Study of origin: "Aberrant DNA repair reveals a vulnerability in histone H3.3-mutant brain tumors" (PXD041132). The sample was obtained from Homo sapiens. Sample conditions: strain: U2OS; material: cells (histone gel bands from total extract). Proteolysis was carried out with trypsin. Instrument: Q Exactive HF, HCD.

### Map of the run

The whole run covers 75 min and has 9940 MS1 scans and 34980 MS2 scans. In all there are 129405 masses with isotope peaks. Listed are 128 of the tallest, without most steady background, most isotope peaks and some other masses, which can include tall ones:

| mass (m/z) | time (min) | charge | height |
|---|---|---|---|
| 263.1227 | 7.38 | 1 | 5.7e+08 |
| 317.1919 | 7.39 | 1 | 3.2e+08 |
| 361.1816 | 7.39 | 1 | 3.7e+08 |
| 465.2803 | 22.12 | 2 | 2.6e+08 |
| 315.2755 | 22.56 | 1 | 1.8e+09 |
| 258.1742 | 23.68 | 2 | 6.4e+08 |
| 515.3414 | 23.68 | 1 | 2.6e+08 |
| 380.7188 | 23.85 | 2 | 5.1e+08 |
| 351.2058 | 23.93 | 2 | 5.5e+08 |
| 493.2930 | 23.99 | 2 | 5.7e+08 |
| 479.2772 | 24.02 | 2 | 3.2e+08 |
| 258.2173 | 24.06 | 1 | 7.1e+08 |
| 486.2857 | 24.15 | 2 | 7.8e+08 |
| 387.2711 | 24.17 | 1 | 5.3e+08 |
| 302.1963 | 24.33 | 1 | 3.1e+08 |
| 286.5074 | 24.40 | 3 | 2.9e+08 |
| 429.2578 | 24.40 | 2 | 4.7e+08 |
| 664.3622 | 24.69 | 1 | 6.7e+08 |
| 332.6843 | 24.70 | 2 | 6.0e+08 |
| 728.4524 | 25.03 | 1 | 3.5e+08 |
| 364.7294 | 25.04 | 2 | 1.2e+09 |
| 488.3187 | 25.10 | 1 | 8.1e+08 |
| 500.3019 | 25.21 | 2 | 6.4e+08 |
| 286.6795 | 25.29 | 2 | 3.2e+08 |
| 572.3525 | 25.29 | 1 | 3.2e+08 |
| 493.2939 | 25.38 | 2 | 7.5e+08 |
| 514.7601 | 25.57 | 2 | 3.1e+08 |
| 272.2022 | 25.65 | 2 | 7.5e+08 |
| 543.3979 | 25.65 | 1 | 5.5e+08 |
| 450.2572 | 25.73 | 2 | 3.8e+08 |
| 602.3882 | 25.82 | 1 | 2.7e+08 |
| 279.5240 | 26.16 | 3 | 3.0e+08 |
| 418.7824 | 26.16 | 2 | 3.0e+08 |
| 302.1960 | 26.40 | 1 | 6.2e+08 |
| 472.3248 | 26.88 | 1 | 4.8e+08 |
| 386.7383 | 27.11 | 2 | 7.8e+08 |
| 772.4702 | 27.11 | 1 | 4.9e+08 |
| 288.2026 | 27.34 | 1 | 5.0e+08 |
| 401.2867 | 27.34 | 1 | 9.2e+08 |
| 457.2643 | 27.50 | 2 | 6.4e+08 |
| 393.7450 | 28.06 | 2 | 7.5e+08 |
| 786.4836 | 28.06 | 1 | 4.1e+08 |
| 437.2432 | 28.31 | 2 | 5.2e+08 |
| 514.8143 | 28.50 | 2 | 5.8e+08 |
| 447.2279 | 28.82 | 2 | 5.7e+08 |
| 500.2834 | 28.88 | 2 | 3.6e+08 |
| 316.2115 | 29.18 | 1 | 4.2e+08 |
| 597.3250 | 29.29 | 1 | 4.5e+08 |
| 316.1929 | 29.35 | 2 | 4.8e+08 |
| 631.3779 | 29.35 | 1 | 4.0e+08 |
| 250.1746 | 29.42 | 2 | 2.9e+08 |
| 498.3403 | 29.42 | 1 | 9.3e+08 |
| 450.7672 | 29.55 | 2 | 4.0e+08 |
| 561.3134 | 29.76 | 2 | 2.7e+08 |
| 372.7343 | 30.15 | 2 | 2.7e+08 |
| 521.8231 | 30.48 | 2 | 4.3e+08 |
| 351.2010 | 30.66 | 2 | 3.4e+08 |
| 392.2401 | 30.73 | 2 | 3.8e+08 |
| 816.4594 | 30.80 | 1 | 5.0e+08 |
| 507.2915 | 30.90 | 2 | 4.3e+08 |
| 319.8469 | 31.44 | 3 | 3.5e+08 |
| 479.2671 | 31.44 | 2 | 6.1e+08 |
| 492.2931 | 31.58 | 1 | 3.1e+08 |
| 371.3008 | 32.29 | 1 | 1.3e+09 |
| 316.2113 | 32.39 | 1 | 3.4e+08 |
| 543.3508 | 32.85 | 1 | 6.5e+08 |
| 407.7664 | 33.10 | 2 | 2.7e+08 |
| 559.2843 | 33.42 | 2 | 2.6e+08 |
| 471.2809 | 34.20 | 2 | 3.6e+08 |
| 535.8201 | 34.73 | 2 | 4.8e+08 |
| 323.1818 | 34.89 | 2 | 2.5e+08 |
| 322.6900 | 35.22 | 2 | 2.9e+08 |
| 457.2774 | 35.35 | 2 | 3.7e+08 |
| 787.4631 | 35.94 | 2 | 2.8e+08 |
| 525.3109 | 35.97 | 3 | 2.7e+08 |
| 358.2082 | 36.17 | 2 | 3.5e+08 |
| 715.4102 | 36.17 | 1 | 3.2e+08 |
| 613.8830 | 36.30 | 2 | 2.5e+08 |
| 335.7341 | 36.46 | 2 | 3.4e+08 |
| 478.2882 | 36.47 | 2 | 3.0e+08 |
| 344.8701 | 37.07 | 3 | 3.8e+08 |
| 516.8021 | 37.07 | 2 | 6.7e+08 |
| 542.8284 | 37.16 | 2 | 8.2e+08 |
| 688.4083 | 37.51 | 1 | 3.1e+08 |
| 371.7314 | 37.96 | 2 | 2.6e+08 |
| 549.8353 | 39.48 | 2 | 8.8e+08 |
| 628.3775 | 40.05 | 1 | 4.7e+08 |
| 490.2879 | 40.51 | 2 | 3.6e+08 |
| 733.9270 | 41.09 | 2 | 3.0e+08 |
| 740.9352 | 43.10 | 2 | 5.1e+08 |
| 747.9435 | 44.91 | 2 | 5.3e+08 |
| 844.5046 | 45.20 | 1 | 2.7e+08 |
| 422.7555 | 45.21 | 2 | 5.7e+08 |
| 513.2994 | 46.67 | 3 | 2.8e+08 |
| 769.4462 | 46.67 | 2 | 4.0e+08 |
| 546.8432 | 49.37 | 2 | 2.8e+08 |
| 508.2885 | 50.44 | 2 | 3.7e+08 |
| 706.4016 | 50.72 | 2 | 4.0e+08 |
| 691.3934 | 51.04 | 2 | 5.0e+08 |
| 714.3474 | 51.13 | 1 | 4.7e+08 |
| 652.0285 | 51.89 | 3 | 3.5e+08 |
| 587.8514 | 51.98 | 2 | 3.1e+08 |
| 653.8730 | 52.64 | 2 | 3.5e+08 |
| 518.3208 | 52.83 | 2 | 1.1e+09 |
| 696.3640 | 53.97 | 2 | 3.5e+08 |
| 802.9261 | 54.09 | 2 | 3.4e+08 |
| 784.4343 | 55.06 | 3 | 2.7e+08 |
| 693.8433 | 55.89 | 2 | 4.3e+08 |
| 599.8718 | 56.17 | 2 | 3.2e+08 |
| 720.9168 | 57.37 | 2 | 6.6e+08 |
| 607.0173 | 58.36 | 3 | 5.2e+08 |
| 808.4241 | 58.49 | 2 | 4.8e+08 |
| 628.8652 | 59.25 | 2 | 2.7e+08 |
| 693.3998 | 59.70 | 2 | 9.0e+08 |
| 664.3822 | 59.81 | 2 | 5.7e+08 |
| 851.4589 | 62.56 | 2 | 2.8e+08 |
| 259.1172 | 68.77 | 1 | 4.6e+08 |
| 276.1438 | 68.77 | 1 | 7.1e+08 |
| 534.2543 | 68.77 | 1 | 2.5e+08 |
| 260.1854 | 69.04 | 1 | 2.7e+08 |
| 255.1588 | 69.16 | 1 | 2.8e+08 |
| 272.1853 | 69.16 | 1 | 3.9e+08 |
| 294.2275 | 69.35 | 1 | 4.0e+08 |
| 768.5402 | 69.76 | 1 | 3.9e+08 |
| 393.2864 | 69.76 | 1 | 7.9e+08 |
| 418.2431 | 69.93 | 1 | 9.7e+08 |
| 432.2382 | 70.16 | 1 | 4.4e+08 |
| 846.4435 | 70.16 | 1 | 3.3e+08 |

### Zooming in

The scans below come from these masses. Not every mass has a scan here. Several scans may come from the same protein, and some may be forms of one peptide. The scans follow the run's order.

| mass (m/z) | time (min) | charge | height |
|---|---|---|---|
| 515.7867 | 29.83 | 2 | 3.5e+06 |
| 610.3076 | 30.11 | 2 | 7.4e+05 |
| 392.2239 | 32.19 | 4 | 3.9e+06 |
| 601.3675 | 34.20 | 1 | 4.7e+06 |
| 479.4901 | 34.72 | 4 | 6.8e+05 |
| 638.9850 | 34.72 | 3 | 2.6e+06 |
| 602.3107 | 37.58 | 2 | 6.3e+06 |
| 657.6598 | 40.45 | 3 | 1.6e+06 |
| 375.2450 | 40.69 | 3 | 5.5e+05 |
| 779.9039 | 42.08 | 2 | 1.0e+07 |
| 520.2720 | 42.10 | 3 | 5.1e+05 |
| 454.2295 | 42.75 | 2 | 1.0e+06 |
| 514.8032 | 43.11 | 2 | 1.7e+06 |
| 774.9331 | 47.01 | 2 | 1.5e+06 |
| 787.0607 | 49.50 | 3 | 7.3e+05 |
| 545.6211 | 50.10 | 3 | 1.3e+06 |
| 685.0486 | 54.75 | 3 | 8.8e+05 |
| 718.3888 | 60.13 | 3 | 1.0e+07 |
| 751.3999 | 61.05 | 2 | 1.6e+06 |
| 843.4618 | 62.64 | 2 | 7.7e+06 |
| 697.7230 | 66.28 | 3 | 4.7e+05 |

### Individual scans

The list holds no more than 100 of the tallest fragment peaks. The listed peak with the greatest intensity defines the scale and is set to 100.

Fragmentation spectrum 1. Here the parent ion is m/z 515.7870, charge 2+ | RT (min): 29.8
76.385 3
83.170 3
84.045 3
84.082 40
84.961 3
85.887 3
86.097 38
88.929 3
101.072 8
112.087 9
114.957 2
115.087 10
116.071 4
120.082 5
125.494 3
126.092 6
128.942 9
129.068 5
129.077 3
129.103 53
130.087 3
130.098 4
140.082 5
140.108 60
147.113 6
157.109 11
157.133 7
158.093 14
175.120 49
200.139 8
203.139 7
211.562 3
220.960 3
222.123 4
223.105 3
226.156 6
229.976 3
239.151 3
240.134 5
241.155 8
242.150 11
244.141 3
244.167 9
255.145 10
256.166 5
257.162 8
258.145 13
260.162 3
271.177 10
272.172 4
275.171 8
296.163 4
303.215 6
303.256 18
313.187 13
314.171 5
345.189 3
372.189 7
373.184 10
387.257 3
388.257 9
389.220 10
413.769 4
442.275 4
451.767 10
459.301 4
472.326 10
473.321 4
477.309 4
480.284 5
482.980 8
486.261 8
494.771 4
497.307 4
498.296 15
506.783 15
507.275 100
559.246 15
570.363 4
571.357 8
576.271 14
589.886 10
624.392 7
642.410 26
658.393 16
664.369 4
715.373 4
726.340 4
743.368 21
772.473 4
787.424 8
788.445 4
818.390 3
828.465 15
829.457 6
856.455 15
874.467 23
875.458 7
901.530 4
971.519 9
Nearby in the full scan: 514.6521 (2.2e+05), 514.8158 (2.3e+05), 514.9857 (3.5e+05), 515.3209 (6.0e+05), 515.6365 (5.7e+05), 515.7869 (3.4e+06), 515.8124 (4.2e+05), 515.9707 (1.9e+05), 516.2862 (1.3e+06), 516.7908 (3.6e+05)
Annotation:
175.120: y1
472.326: y3
658.393: y5
787.424: y6
874.467: y7
244.141: b2
373.184: b3
559.246: b5
743.368: b6
372.189: b6++
856.455: b7
157.109: y1-H2O
158.093: y1-NH3
271.177: y2-NH3
726.340: b6-NH3
345.189: a3
715.373: a6
828.465: a7
506.783: precursor-H2O++
507.275: precursor-NH3++
84.045: imm(E-H2O)
86.097: imm(L/I)
112.087: imm(R-NH3)
Proposed sequence: RSEGEK[Propionyl]IR (0.90)
Protein: Gamma-aminobutyric acid receptor-associated protein (GABARAP, O95166)

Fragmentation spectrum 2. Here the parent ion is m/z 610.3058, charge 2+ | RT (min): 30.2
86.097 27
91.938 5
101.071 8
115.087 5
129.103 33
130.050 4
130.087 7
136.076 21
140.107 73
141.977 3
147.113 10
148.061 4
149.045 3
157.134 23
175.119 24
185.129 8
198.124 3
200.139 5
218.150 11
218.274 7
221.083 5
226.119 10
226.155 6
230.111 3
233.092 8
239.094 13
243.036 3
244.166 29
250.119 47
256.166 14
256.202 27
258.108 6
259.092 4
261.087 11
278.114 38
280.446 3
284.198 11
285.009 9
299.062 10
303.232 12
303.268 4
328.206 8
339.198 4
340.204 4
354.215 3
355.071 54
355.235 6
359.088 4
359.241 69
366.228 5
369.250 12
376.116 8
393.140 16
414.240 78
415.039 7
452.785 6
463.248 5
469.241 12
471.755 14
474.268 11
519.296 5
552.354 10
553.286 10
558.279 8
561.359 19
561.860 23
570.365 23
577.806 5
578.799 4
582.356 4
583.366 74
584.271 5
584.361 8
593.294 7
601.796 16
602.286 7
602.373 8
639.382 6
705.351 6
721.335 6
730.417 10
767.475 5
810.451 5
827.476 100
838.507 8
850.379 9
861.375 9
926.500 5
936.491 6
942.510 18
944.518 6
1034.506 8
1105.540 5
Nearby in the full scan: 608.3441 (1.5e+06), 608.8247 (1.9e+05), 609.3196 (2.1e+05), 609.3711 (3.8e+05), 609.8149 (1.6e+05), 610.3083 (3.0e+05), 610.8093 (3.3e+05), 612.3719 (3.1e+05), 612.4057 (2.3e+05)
Annotation:
175.119: y1
359.241: y2
474.268: y3
730.417: y5
827.476: y6
414.240: y6++
942.510: y7
471.755: y7++
553.286: y8++
278.114: b2
393.140: b3
861.375: b7
810.451: y6-NH3
261.087: b2-NH3
376.116: b3-NH3
250.119: a2
601.796: precursor-NH3++
354.215: PQK internal
469.241: DPQK internal
101.071: imm(Q)
136.076: imm(Y)
Proposed sequence: NYDPQKDK[Propionyl]R (0.90)
Protein: Large ribosomal subunit protein uL1 (RPL10A, P62906)

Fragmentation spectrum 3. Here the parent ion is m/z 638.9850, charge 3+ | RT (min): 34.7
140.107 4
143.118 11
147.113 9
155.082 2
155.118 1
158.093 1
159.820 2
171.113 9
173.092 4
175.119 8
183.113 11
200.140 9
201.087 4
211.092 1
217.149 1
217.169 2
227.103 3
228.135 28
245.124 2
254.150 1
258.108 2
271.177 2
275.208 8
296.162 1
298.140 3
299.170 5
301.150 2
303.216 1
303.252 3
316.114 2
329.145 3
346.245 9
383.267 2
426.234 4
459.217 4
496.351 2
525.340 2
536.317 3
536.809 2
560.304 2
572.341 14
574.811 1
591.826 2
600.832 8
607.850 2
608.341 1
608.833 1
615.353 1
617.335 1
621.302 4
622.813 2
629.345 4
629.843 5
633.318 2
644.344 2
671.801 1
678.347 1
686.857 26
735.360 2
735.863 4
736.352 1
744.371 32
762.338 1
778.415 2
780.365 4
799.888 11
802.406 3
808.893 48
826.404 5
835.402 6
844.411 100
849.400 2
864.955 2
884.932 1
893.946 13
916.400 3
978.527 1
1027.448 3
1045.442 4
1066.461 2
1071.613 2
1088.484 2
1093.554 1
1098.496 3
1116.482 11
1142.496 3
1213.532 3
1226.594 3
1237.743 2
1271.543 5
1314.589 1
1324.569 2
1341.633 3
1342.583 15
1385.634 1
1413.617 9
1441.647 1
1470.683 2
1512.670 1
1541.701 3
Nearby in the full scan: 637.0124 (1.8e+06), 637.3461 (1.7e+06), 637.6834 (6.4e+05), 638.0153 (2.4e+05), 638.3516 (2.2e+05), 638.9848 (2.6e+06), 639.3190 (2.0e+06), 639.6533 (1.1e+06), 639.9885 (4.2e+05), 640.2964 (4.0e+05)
Annotation:
147.113: y1
275.208: y2
346.245: y3
572.341: y5
1071.613: y9
536.317: y9++
600.832: y10++
686.857: y12++
744.371: y13++
808.893: y14++
844.411: y15++
893.946: y16++
228.135: b3
299.170: b4
591.826: y10-H2O++
678.347: y12-NH3++
735.360: y13-H2O++
735.863: y13-NH3++
799.888: y14-H2O++
835.402: y15-H2O++
200.140: a3
271.177: a4
143.118: AV-CO internal
171.113: AV internal
173.092: AE-CO internal
201.087: AE internal
227.103: EP internal
298.140: PEA internal
316.114: AED internal
426.234: PEAK internal
Proposed sequence: GAVAEDGDELRTEPEAKK (0.99)
Protein: DNA repair nuclease/redox regulator APEX1 (APEX1, P27695)

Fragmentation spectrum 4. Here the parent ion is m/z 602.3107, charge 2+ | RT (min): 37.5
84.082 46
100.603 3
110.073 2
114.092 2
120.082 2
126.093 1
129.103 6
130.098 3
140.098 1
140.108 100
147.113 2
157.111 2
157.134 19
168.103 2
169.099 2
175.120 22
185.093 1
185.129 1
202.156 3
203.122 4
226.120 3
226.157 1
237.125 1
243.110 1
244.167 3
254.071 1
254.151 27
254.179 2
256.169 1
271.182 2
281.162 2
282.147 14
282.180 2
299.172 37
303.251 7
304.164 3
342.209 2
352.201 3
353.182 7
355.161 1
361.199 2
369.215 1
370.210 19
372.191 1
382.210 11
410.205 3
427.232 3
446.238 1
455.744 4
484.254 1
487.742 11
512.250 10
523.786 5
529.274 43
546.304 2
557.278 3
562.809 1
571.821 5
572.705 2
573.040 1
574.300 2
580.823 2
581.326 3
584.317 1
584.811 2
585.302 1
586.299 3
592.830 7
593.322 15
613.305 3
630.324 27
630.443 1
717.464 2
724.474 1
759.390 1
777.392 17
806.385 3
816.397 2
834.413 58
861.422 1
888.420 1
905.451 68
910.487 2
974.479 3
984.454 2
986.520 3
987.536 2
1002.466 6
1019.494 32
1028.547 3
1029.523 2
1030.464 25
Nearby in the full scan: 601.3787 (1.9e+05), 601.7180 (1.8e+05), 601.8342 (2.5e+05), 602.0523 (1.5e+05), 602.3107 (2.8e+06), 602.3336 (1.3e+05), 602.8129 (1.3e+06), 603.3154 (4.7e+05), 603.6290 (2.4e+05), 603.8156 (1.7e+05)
Annotation:
175.120: y1
304.164: y2
529.274: y4
630.324: y5
777.392: y6
834.413: y7
905.451: y8
1019.494: y9
299.172: b2
370.210: b3
427.232: b4
574.300: b5
512.250: y4-NH3
816.397: y7-H2O
888.420: y8-NH3
1002.466: y9-NH3
281.162: b2-H2O
282.147: b2-NH3
352.201: b3-H2O
353.182: b3-NH3
410.205: b4-NH3
557.278: b5-NH3
157.134: a1
546.304: a5
226.120: PQ internal
243.110: NAG internal
355.161: PQE internal
120.082: imm(F)
Proposed sequence: K[Propionyl]NAGFTPQER (0.90)
Protein: DNA repair nuclease/redox regulator APEX1 (APEX1, P27695)

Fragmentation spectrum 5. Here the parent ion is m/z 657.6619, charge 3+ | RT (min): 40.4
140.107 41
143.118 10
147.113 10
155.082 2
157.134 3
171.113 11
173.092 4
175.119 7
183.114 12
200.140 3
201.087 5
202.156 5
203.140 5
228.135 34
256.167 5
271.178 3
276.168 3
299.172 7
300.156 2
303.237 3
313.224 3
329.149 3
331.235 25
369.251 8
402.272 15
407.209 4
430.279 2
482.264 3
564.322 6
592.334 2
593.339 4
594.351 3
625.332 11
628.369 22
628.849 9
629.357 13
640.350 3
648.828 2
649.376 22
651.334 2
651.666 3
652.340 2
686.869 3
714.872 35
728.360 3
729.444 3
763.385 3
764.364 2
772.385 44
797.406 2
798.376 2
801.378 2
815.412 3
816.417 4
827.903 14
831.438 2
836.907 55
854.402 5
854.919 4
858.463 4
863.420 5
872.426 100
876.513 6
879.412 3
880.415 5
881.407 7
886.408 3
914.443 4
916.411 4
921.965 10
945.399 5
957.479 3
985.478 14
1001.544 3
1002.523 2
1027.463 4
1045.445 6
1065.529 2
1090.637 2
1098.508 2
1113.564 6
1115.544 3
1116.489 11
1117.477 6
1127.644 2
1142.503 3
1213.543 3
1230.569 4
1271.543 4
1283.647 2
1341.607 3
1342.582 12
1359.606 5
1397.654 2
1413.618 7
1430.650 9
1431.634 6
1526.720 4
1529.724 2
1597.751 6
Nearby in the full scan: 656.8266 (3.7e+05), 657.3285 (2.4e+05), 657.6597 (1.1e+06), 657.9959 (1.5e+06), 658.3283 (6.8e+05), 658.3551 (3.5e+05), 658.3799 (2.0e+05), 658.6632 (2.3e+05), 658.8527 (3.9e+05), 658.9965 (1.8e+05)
Against scan 3, this peptide measures about 56.03 Da heavier. Shared peaks include that scan's b3, b4 and y1. Moved by the same mass, divided by the ion's charge: that scan's y2 to 331.235, y3 to 402.272, y5 to 628.369, y9 to 1127.644, y9++ to 564.322.
Annotation:
147.113: y1
331.235: y2
402.272: y3
628.369: y5
858.463: y7
1127.644: y9
564.322: y9++
628.849: y10++
714.872: y12++
772.385: y13++
836.907: y14++
872.426: y15++
921.965: y16++
957.479: y17++
228.135: b3
299.172: b4
313.224: y2-H2O
763.385: y13-H2O++
827.903: y14-H2O++
863.420: y15-H2O++
200.140: a3
271.178: a4
143.118: AV-CO internal
171.113: AV internal
173.092: AE-CO internal
201.087: AE internal
256.167: AK[Propionyl] internal
300.156: VAE internal
482.264: PEAK[Propionyl] internal
Proposed sequence: GAVAEDGDELRTEPEAK[Propionyl]K (0.50); alternatively GAVAEDGDELRTEPEAKK[Propionyl] (0.40)
Protein: DNA repair nuclease/redox regulator APEX1 (APEX1, P27695)

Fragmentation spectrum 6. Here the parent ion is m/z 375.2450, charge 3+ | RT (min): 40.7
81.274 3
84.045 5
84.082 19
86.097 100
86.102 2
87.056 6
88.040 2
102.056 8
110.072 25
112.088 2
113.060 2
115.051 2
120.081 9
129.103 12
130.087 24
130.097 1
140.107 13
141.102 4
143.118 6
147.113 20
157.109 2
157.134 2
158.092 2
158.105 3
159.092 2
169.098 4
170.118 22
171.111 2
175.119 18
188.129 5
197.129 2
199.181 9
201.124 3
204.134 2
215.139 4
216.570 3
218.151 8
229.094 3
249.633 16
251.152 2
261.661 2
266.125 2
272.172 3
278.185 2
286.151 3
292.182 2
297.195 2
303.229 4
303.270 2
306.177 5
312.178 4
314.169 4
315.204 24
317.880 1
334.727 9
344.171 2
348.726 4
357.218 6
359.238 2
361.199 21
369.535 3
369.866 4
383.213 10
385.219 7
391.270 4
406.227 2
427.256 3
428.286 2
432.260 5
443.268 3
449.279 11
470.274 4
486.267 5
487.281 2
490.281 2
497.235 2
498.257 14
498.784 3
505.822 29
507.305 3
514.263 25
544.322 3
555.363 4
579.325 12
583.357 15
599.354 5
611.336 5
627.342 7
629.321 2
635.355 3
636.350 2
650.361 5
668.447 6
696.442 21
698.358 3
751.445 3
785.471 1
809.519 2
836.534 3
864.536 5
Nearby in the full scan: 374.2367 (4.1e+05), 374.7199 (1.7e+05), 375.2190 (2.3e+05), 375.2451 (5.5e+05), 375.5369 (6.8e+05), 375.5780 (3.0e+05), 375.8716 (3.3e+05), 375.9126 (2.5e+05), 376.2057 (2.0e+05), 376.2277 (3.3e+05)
Annotation:
147.113: y1
218.151: y2
315.204: y3
158.105: y3++
428.286: y4
449.279: y7++
505.822: y8++
696.442: b5
348.726: b5++
809.519: b6
129.103: y1-H2O
130.087: y1-NH3
201.124: y2-NH3
297.195: y3-H2O
199.181: a2
668.447: a5
427.256: K[Propionyl]EI internal
470.274: RK[Propionyl]E internal
583.357: IRK[Propionyl]E internal
84.045: imm(E-H2O)
84.082: imm(K-NH3)
86.097: imm(L/I)
102.056: imm(E)
112.088: imm(R-NH3)
Proposed sequence: IIRK[Propionyl]EIPAK (0.90)
Protein: Adenosine 5'-monophosphoramidase HINT1 (HINT1, P49773)

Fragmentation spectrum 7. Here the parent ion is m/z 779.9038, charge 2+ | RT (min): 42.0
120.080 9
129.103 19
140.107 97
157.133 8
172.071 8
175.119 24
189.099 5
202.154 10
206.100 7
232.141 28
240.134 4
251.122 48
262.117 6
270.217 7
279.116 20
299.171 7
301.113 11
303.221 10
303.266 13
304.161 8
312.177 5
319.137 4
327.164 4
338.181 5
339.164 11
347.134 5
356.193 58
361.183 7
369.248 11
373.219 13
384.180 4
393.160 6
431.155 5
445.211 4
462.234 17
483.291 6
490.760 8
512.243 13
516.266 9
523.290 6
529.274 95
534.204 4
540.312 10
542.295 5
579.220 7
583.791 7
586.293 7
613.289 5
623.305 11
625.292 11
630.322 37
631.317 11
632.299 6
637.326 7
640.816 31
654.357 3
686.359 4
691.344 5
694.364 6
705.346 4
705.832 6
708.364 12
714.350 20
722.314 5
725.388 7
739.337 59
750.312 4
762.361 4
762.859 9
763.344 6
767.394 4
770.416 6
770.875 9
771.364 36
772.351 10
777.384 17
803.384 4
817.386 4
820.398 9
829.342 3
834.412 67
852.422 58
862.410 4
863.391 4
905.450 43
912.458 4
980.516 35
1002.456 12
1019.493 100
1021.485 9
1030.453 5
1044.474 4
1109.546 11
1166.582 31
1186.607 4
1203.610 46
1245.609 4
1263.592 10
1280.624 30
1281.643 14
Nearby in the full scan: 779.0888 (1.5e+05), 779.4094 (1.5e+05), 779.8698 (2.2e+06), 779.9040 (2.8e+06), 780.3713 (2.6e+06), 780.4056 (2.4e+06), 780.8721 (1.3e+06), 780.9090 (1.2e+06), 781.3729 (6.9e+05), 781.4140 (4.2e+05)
Compared with scan 4, the neutral mass is about 355.19 Da heavier. The peaks in common include that scan's y1, y2, y4, y5, y6, y7, y8 and y9. Shifted by that mass: scan 4's b2 to 654.357 (b5 here), b3 to 725.388 (b6 here).
Annotation:
175.119: y1
304.161: y2
529.274: y4
630.322: y5
777.384: y6
834.412: y7
905.450: y8
1019.493: y9
1203.610: y10
694.364: y11++
172.071: b2
356.193: b3
540.312: b4
654.357: b5
725.388: b6
512.243: y4-NH3
613.289: y5-NH3
817.386: y7-NH3
1002.456: y9-NH3
338.181: b3-H2O
339.164: b3-NH3
523.290: b4-NH3
637.326: b5-NH3
708.364: b6-NH3
912.458: b8-NH3
299.171: NK[Propionyl] internal
327.164: TPQ internal
369.248: K[Propionyl]K[Propionyl] internal
483.291: NK[Propionyl]K[Propionyl] internal
120.080: imm(F)
Proposed sequence: GNK[Propionyl]K[Propionyl]NAGFTPQER (0.90)
Protein: DNA repair nuclease/redox regulator APEX1 (APEX1, P27695)

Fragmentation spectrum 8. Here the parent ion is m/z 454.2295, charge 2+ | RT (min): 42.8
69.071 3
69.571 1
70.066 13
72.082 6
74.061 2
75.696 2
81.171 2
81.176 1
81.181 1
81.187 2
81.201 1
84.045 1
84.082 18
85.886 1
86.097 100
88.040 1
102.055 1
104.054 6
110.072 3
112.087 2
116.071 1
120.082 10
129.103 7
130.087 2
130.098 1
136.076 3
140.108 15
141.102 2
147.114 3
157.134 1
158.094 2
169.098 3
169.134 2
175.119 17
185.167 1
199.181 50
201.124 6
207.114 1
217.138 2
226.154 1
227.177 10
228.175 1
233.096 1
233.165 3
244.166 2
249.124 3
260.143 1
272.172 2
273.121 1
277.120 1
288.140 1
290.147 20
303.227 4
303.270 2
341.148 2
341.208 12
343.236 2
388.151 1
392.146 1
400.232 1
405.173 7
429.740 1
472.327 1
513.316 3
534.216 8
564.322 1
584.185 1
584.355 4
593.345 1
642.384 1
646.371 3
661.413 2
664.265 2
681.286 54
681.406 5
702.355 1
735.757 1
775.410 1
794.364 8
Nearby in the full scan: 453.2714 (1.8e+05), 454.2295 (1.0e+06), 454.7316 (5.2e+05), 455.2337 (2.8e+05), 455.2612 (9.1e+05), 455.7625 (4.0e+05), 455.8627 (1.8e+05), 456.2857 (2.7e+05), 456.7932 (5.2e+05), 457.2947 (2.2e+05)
Annotation:
175.119: y1
290.147: y2
405.173: y3
534.216: y4
681.286: y5
341.148: y5++
794.364: y6
227.177: b2
158.094: y1-NH3
273.121: y2-NH3
388.151: y3-NH3
664.265: y5-NH3
199.181: a2
249.124: FE-CO internal
277.120: FE internal
392.146: FED internal
84.045: imm(E-H2O)
86.097: imm(L/I)
88.040: imm(D)
102.055: imm(E)
112.087: imm(R-NH3)
120.082: imm(F)
Proposed sequence: IIFEDDR (0.99)
Protein: Adenosine 5'-monophosphoramidase HINT1 (HINT1, P49773)

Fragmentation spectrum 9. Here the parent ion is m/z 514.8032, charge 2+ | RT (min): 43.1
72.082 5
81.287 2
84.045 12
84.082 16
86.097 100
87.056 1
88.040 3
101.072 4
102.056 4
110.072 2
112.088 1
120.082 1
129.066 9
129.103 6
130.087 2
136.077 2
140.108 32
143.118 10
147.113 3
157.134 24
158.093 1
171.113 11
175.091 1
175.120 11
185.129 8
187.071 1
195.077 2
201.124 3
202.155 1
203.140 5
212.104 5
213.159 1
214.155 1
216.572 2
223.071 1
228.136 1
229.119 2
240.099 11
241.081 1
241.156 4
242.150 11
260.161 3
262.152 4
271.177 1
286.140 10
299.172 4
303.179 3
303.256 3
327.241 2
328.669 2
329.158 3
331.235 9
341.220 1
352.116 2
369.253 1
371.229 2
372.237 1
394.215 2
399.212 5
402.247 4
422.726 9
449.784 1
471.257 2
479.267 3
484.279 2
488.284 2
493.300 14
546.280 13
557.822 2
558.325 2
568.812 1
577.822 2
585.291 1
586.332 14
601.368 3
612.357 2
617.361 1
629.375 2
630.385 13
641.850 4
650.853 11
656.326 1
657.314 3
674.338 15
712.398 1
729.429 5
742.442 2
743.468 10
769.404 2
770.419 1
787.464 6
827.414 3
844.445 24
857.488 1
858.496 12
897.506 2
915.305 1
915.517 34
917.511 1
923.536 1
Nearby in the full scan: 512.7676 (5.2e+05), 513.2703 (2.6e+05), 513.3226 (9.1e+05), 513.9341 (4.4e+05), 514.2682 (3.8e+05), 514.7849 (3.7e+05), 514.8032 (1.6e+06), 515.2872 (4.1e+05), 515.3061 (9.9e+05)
Annotation:
147.113: y1
331.235: y2
630.385: y4
743.468: y5
372.237: y5++
858.496: y6
915.517: y7
171.113: b2
286.140: b3
129.103: y1-H2O
130.087: y1-NH3
897.506: y7-H2O
143.118: a2
484.279: DK[Propionyl]K[Propionyl] internal
84.082: imm(K-NH3)
86.097: imm(L/I)
88.040: imm(D)
Proposed sequence: IGDLDK[Propionyl]K[Propionyl]K (0.85); alternatively something unlisted (0.15)
Protein: Gamma-aminobutyric acid receptor-associated protein (GABARAP, O95166)

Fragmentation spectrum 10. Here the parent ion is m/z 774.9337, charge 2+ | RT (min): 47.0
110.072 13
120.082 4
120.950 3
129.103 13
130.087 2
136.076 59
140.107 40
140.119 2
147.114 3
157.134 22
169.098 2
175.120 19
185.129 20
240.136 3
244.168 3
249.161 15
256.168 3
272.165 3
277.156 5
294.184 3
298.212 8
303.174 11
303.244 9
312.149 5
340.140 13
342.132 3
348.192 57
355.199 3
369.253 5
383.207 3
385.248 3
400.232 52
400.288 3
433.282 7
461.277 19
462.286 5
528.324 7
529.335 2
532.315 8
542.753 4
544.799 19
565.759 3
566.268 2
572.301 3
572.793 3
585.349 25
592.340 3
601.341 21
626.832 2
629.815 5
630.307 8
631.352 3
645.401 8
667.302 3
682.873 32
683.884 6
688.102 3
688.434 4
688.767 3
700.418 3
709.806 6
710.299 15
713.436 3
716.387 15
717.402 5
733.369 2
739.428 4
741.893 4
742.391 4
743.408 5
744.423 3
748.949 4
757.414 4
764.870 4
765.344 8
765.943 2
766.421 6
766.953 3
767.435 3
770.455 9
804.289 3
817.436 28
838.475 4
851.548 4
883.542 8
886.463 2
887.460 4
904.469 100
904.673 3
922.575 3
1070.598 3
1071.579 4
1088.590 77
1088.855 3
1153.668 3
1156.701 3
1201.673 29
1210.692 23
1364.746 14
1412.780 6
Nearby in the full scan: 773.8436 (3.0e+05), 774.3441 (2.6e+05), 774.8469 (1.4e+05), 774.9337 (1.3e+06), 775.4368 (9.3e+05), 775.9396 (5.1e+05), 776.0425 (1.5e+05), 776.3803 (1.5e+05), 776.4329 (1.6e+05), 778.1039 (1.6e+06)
Annotation:
175.120: y1
400.232: y3
528.324: y4
585.349: y5
716.387: y6
817.436: y7
904.469: y8
1088.590: y9
544.799: y9++
1201.673: y10
601.341: y10++
1364.746: y11
682.873: y11++
185.129: b2
348.192: b3
461.277: b4
645.401: b5
383.207: y3-NH3
886.463: y8-H2O
592.340: y10-H2O++
157.134: a2
433.282: a4
766.421: precursor-NH3++
249.161: LY-CO internal
277.156: LY internal
298.212: IK[Propionyl] internal
385.248: IK[Propionyl]S internal
136.076: imm(Y)
Proposed sequence: ALYIK[Propionyl]STMGKPQR (0.90)
Protein: Large ribosomal subunit protein uL1 (RPL10A, P62906)

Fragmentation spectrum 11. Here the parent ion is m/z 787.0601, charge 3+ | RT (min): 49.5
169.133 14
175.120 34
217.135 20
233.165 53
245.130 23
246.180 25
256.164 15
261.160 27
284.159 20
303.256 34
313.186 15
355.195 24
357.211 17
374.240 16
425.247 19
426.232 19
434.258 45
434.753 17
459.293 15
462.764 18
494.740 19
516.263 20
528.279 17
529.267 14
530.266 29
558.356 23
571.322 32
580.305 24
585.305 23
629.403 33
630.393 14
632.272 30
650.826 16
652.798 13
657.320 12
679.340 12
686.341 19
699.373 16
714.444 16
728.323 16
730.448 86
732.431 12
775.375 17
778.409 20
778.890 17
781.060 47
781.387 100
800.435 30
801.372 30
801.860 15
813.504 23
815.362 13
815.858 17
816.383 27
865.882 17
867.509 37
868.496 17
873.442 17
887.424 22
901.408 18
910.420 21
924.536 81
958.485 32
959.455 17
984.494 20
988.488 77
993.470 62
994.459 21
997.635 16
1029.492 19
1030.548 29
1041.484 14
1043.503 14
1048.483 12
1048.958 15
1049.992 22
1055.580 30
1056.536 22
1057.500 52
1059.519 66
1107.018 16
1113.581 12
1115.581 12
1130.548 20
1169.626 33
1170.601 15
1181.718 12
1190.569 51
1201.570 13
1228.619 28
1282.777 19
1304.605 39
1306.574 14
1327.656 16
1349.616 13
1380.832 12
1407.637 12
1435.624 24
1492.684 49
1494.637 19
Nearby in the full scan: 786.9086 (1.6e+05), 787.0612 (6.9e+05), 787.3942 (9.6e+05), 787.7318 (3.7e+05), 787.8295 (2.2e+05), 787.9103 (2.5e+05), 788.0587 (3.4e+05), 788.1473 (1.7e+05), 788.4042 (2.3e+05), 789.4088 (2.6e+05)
Annotation:
246.180: y2
374.240: y3
558.356: y4
629.403: y5
730.448: y6
867.509: y7
434.258: y7++
924.536: y8
462.764: y8++
1055.580: y9
528.279: y9++
1169.626: y10
585.305: y10++
650.826: y11++
686.341: y12++
1049.992: y18++
261.160: b2
873.442: b7
988.488: b8
494.740: b8++
1059.519: b9
530.266: b9++
1190.569: b10
1304.605: b11
652.798: b11++
1435.624: b12
1492.684: b13
815.362: b14++
865.882: b15++
901.408: b16++
993.470: b17++
1057.500: b18++
1107.018: b19++
357.211: y3-NH3
425.247: y7-H2O++
1041.484: y18-NH3++
1048.483: b18-H2O++
233.165: a2
781.060: precursor-H2O+++
781.387: precursor-NH3+++
256.164: AK[Propionyl] internal
313.186: K[Propionyl]Q internal
815.858: b14++ M+1
Proposed sequence: FLENRVNDAMNMGHTAK[Propionyl]QVK (0.90)
Protein: Ubiquinone biosynthesis protein COQ9, mitochondrial (COQ9, O75208)

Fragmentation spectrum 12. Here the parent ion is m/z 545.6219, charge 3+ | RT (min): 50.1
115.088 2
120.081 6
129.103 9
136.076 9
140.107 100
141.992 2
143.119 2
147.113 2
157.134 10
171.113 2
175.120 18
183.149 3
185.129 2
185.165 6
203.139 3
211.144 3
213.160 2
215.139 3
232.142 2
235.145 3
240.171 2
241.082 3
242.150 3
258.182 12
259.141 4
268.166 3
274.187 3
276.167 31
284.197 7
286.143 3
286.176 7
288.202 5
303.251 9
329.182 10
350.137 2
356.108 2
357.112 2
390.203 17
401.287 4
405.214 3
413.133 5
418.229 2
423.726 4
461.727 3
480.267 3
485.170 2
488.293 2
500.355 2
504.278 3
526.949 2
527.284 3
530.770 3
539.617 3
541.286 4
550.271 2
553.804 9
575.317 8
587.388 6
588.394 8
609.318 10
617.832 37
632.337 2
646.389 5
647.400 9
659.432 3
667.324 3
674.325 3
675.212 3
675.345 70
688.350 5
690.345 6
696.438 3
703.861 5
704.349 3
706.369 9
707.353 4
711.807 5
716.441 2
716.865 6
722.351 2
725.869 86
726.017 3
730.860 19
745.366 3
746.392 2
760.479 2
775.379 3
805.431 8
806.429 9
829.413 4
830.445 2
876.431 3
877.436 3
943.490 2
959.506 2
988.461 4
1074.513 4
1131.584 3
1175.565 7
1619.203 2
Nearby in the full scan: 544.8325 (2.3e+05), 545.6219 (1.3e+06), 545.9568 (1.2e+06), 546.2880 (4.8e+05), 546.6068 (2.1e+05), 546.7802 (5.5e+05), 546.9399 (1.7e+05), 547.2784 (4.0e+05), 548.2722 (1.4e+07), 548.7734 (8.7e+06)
Annotation:
175.120: y1
276.167: y2
405.214: y3
504.278: y4
575.317: y5
690.345: y6
423.726: y7++
480.267: y8++
553.804: y9++
617.832: y10++
675.345: y11++
725.869: y12++
286.176: b2
530.770: b8++
1131.584: b9
259.141: y2-NH3
829.413: y7-NH3
609.318: y10-NH3++
716.865: y12-H2O++
268.166: b2-H2O
157.134: a1
258.182: a2
539.617: precursor-H2O+++
143.119: AV-CO internal
171.113: AV internal
286.143: DAV internal
120.081: imm(F)
Proposed sequence: K[Propionyl]TDQFLRDAVETR (0.85); alternatively something unlisted (0.15)
Protein: Ubiquinone biosynthesis protein COQ9, mitochondrial (COQ9, O75208)

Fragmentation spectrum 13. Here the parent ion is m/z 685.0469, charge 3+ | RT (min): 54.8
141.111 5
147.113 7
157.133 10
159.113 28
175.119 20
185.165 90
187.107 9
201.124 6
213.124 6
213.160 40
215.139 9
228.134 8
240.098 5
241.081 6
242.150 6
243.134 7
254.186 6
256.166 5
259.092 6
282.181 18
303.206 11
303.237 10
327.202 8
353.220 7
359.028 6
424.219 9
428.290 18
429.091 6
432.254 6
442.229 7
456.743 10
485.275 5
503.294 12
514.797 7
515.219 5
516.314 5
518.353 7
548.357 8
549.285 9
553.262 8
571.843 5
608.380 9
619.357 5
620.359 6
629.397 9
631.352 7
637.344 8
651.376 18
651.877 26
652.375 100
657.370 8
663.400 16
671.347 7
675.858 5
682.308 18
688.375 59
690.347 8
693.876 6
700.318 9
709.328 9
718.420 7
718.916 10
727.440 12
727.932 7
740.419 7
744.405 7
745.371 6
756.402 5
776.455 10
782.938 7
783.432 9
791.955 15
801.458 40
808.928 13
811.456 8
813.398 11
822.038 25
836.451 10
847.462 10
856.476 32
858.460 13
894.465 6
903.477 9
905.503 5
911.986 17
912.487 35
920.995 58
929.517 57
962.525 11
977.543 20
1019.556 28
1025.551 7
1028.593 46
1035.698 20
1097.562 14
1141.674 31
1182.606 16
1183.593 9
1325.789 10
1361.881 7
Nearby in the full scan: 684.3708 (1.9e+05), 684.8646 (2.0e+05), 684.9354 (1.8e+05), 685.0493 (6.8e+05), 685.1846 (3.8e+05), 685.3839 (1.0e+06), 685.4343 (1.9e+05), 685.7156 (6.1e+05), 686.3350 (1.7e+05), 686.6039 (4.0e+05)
Annotation:
175.119: y1
432.254: y3
503.294: y4
631.352: y5
688.375: y6
801.458: y7
929.517: y8
1028.593: y9
514.797: y9++
1141.674: y10
1325.789: y11
663.400: y11++
727.440: y12++
791.955: y13++
856.476: y14++
920.995: y15++
977.543: y16++
213.160: b2
456.743: b7++
1025.551: b8
811.456: b14++
485.275: y4-H2O
671.347: y6-NH3
912.487: y8-NH3
718.420: y12-H2O++
718.916: y12-NH3++
782.938: y13-H2O++
847.462: y14-H2O++
911.986: y15-H2O++
894.465: b7-H2O
185.165: a2
215.139: LE-CO internal
228.134: VQ internal
241.081: EE-H2O internal
242.150: QL internal
243.134: LE internal
259.092: EE internal
424.219: EQK[Propionyl]-H2O internal
442.229: EQK[Propionyl] internal
Proposed sequence: VLEEEQK[Propionyl]LVQLGQAEKR (0.90)
Protein: Ubiquinone biosynthesis protein COQ9, mitochondrial (COQ9, O75208)

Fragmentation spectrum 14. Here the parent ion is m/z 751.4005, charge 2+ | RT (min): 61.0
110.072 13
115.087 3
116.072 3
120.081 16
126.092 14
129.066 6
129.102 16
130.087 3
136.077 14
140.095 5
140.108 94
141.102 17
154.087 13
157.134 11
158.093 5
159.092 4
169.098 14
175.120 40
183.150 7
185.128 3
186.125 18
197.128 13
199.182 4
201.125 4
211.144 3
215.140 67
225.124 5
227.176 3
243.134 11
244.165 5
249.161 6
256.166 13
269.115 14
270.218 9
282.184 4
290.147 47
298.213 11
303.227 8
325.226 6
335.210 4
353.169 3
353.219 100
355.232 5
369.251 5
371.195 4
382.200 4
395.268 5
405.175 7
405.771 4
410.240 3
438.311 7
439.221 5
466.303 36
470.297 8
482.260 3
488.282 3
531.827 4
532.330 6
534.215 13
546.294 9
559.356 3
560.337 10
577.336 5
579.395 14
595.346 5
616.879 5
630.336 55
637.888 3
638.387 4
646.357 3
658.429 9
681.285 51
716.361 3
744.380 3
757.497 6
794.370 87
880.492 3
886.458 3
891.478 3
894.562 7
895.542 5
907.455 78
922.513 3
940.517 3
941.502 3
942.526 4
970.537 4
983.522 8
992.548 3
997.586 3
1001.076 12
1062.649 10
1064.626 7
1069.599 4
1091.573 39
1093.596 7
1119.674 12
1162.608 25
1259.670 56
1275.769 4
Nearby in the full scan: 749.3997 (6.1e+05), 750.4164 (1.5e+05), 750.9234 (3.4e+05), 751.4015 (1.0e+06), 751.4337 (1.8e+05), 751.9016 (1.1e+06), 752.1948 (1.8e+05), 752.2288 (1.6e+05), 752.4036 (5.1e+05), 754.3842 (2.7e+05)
Compared with scan 8, this peptide measures about 594.34 Da heavier. Shared peaks include scan 8's y1, y2, y3, y4, y5 and y6.
Annotation:
175.120: y1
290.147: y2
405.175: y3
534.215: y4
681.285: y5
794.370: y6
907.455: y7
1091.573: y8
546.294: y8++
1162.608: y9
1259.670: y10
630.336: y10++
243.134: b2
595.346: b5
158.093: y1-NH3
225.124: b2-H2O
577.336: b5-H2O
215.140: a2
141.102: PA-CO internal
169.098: PA internal
183.150: IP-CO internal
199.182: II-CO internal
211.144: IP internal
227.176: II internal
256.166: AK[Propionyl] internal
270.218: K[Propionyl]I-CO internal
282.184: IPA internal
298.213: K[Propionyl]I internal
353.219: PAK[Propionyl] internal
369.251: AK[Propionyl]I internal
466.303: IPAK[Propionyl] internal
120.081: imm(F)
Proposed sequence: EIPAK[Propionyl]IIFEDDR (0.90)
Protein: Adenosine 5'-monophosphoramidase HINT1 (HINT1, P49773)

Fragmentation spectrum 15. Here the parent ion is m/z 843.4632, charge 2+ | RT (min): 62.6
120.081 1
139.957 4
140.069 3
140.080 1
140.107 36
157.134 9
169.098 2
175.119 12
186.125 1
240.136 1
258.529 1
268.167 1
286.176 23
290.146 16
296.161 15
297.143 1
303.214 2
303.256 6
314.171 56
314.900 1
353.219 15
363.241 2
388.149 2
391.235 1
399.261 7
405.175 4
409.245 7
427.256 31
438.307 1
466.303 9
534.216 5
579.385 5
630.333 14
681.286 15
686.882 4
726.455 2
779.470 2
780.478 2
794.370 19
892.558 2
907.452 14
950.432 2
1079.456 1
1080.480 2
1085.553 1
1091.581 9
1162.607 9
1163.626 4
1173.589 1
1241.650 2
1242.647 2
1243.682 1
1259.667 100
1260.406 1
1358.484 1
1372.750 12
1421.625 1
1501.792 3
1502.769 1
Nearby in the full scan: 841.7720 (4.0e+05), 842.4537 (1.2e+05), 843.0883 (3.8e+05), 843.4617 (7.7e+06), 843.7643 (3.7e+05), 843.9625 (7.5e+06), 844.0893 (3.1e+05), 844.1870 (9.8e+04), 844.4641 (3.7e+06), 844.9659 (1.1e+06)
Compared with scan 14, this peptide measures about 184.13 Da heavier. Shared peaks include scan 14's y4, y5, y6, y7, y8, y9, y10 and y10++. Shifted by that mass: that scan's b2 to 427.256 (b3 here), b5 to 779.470 (b6 here).
Annotation:
175.119: y1
290.146: y2
405.175: y3
534.216: y4
681.286: y5
794.370: y6
907.452: y7
1091.581: y8
1162.607: y9
1259.667: y10
630.333: y10++
1372.750: y11
686.882: y11++
1501.792: y12
314.171: b2
427.256: b3
779.470: b6
892.558: b7
388.149: y3-NH3
1241.650: y10-H2O
1242.647: y10-NH3
296.161: b2-H2O
297.143: b2-NH3
409.245: b3-H2O
157.134: a1
286.176: a2
399.261: a3
169.098: PA internal
353.219: PAK[Propionyl] internal
466.303: IPAK[Propionyl] internal
579.385: PAK[Propionyl]II internal
726.455: PAK[Propionyl]IIF internal
120.081: imm(F)
Proposed sequence: K[Propionyl]EIPAK[Propionyl]IIFEDDR (0.90)
Protein: Adenosine 5'-monophosphoramidase HINT1 (HINT1, P49773)

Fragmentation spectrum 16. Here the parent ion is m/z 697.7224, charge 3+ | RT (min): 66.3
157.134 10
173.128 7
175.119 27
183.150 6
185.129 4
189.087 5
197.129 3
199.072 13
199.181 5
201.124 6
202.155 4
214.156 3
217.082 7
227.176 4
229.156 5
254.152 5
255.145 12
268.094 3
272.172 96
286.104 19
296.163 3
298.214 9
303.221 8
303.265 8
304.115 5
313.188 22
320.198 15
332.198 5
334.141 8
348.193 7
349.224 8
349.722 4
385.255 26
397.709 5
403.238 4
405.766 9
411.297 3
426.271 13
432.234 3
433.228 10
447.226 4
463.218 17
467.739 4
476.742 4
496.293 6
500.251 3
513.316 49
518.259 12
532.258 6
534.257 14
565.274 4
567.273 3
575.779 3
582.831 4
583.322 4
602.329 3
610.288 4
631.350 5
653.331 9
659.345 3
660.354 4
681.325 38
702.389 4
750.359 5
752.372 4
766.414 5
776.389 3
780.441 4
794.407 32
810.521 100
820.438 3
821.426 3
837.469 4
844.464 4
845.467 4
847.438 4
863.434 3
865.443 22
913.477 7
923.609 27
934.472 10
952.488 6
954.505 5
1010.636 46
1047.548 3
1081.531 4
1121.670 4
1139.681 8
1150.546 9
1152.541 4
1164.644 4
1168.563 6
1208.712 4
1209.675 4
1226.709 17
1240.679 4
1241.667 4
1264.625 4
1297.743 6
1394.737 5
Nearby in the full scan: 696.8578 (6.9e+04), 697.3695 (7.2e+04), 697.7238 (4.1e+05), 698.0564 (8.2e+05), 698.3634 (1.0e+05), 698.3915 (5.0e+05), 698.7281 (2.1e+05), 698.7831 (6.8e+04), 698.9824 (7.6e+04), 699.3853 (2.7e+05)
Annotation:
175.119: y1
272.172: y2
385.255: y3
513.316: y4
349.224: y5++
810.521: y6
405.766: y6++
923.609: y7
1010.636: y8
1139.681: y9
1226.709: y10
1297.743: y11
185.129: b1
348.193: b2
463.218: b3
534.257: b4
681.325: b5
794.407: b6
397.709: b6++
865.443: b7
433.228: b7++
952.488: b8
476.742: b8++
1081.531: b9
1168.563: b10
1394.737: b12
255.145: y2-NH3
496.293: y4-NH3
1121.670: y9-H2O
1208.712: y10-H2O
1209.675: y10-NH3
776.389: b6-H2O
847.438: b7-H2O
934.472: b8-H2O
467.739: b8-H2O++
532.258: b9-H2O++
1150.546: b10-H2O
575.779: b10-H2O++
1264.625: b11-NH3
157.134: a1
320.198: a2
653.331: a5
766.414: a6
173.128: SL-CO internal
189.087: SE-CO internal
199.072: SE-H2O internal
199.181: LI-CO internal
201.124: SL internal
217.082: SE internal
227.176: LI internal
286.104: SES-H2O internal
298.214: IK[Propionyl] internal
304.115: SES internal
313.188: K[Propionyl]Q internal
332.198: AFL internal
334.141: DAF internal
403.238: AFLA internal
411.297: LIK[Propionyl] internal
426.271: IK[Propionyl]Q internal
447.226: DAFL internal
Proposed sequence: [Propionyl]-KYDAFLASESLIK[Propionyl]QIPR (0.75); alternatively K[Propionyl]YDAFLASESLIK[Propionyl]QIPR (0.10)
Protein: Large ribosomal subunit protein uL1 (RPL10A, P62906)

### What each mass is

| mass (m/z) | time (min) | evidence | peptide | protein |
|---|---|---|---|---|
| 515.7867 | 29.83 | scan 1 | RSEGEK[Propionyl]IR | GABARAP |
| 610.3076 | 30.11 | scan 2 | NYDPQKDK[Propionyl]R | RPL10A |
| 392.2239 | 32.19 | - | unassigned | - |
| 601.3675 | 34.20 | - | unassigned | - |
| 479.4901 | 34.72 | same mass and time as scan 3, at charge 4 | GAVAEDGDELRTEPEAKK | APEX1 |
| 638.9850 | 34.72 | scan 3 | GAVAEDGDELRTEPEAKK | APEX1 |
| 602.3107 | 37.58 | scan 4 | K[Propionyl]NAGFTPQER | APEX1 |
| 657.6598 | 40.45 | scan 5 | GAVAEDGDELRTEPEAK[Propionyl]K (site uncertain) | APEX1 |
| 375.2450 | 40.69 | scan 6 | IIRK[Propionyl]EIPAK | HINT1 |
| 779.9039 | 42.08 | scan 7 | GNK[Propionyl]K[Propionyl]NAGFTPQER | APEX1 |
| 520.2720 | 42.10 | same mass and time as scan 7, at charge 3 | GNK[Propionyl]K[Propionyl]NAGFTPQER | APEX1 |
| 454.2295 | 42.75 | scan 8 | IIFEDDR | HINT1 |
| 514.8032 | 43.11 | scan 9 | IGDLDK[Propionyl]K[Propionyl]K | GABARAP |
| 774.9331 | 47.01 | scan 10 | ALYIK[Propionyl]STMGKPQR | RPL10A |
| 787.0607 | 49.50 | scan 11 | FLENRVNDAMNMGHTAK[Propionyl]QVK | COQ9 |
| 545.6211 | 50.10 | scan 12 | K[Propionyl]TDQFLRDAVETR | COQ9 |
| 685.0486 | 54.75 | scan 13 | VLEEEQK[Propionyl]LVQLGQAEKR | COQ9 |
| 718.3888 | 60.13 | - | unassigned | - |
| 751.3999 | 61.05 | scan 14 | EIPAK[Propionyl]IIFEDDR | HINT1 |
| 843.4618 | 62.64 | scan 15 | K[Propionyl]EIPAK[Propionyl]IIFEDDR | HINT1 |
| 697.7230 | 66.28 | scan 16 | [Propionyl]-KYDAFLASESLIK[Propionyl]QIPR (site uncertain) | RPL10A |

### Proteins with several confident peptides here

- Scans 1 and 9: 2 peptides of Gamma-aminobutyric acid receptor-associated protein (GABARAP, O95166). These scans cover residues 15-22 and 41-48 of its 117 residues.
- Scans 2, 10 and 16: 3 peptides of Large ribosomal subunit protein uL1 (RPL10A, P62906). These scans cover residues 40-48, 106-122 and 203-215 of its 217 residues.
- Scans 3, 4, 5 and 7: 3 peptides of DNA repair nuclease/redox regulator APEX1 (APEX1, P27695). These scans cover residues 8-25 and 225-237 of its 318 residues.
- Scans 6, 8, 14 and 15: 4 peptides of Adenosine 5'-monophosphoramidase HINT1 (HINT1, P49773). These scans cover residues 22-37 of its 126 residues.
- Scans 11, 12 and 13: 3 peptides of Ubiquinone biosynthesis protein COQ9, mitochondrial (COQ9, O75208). These scans cover residues 160-189 and 272-291 of its 318 residues.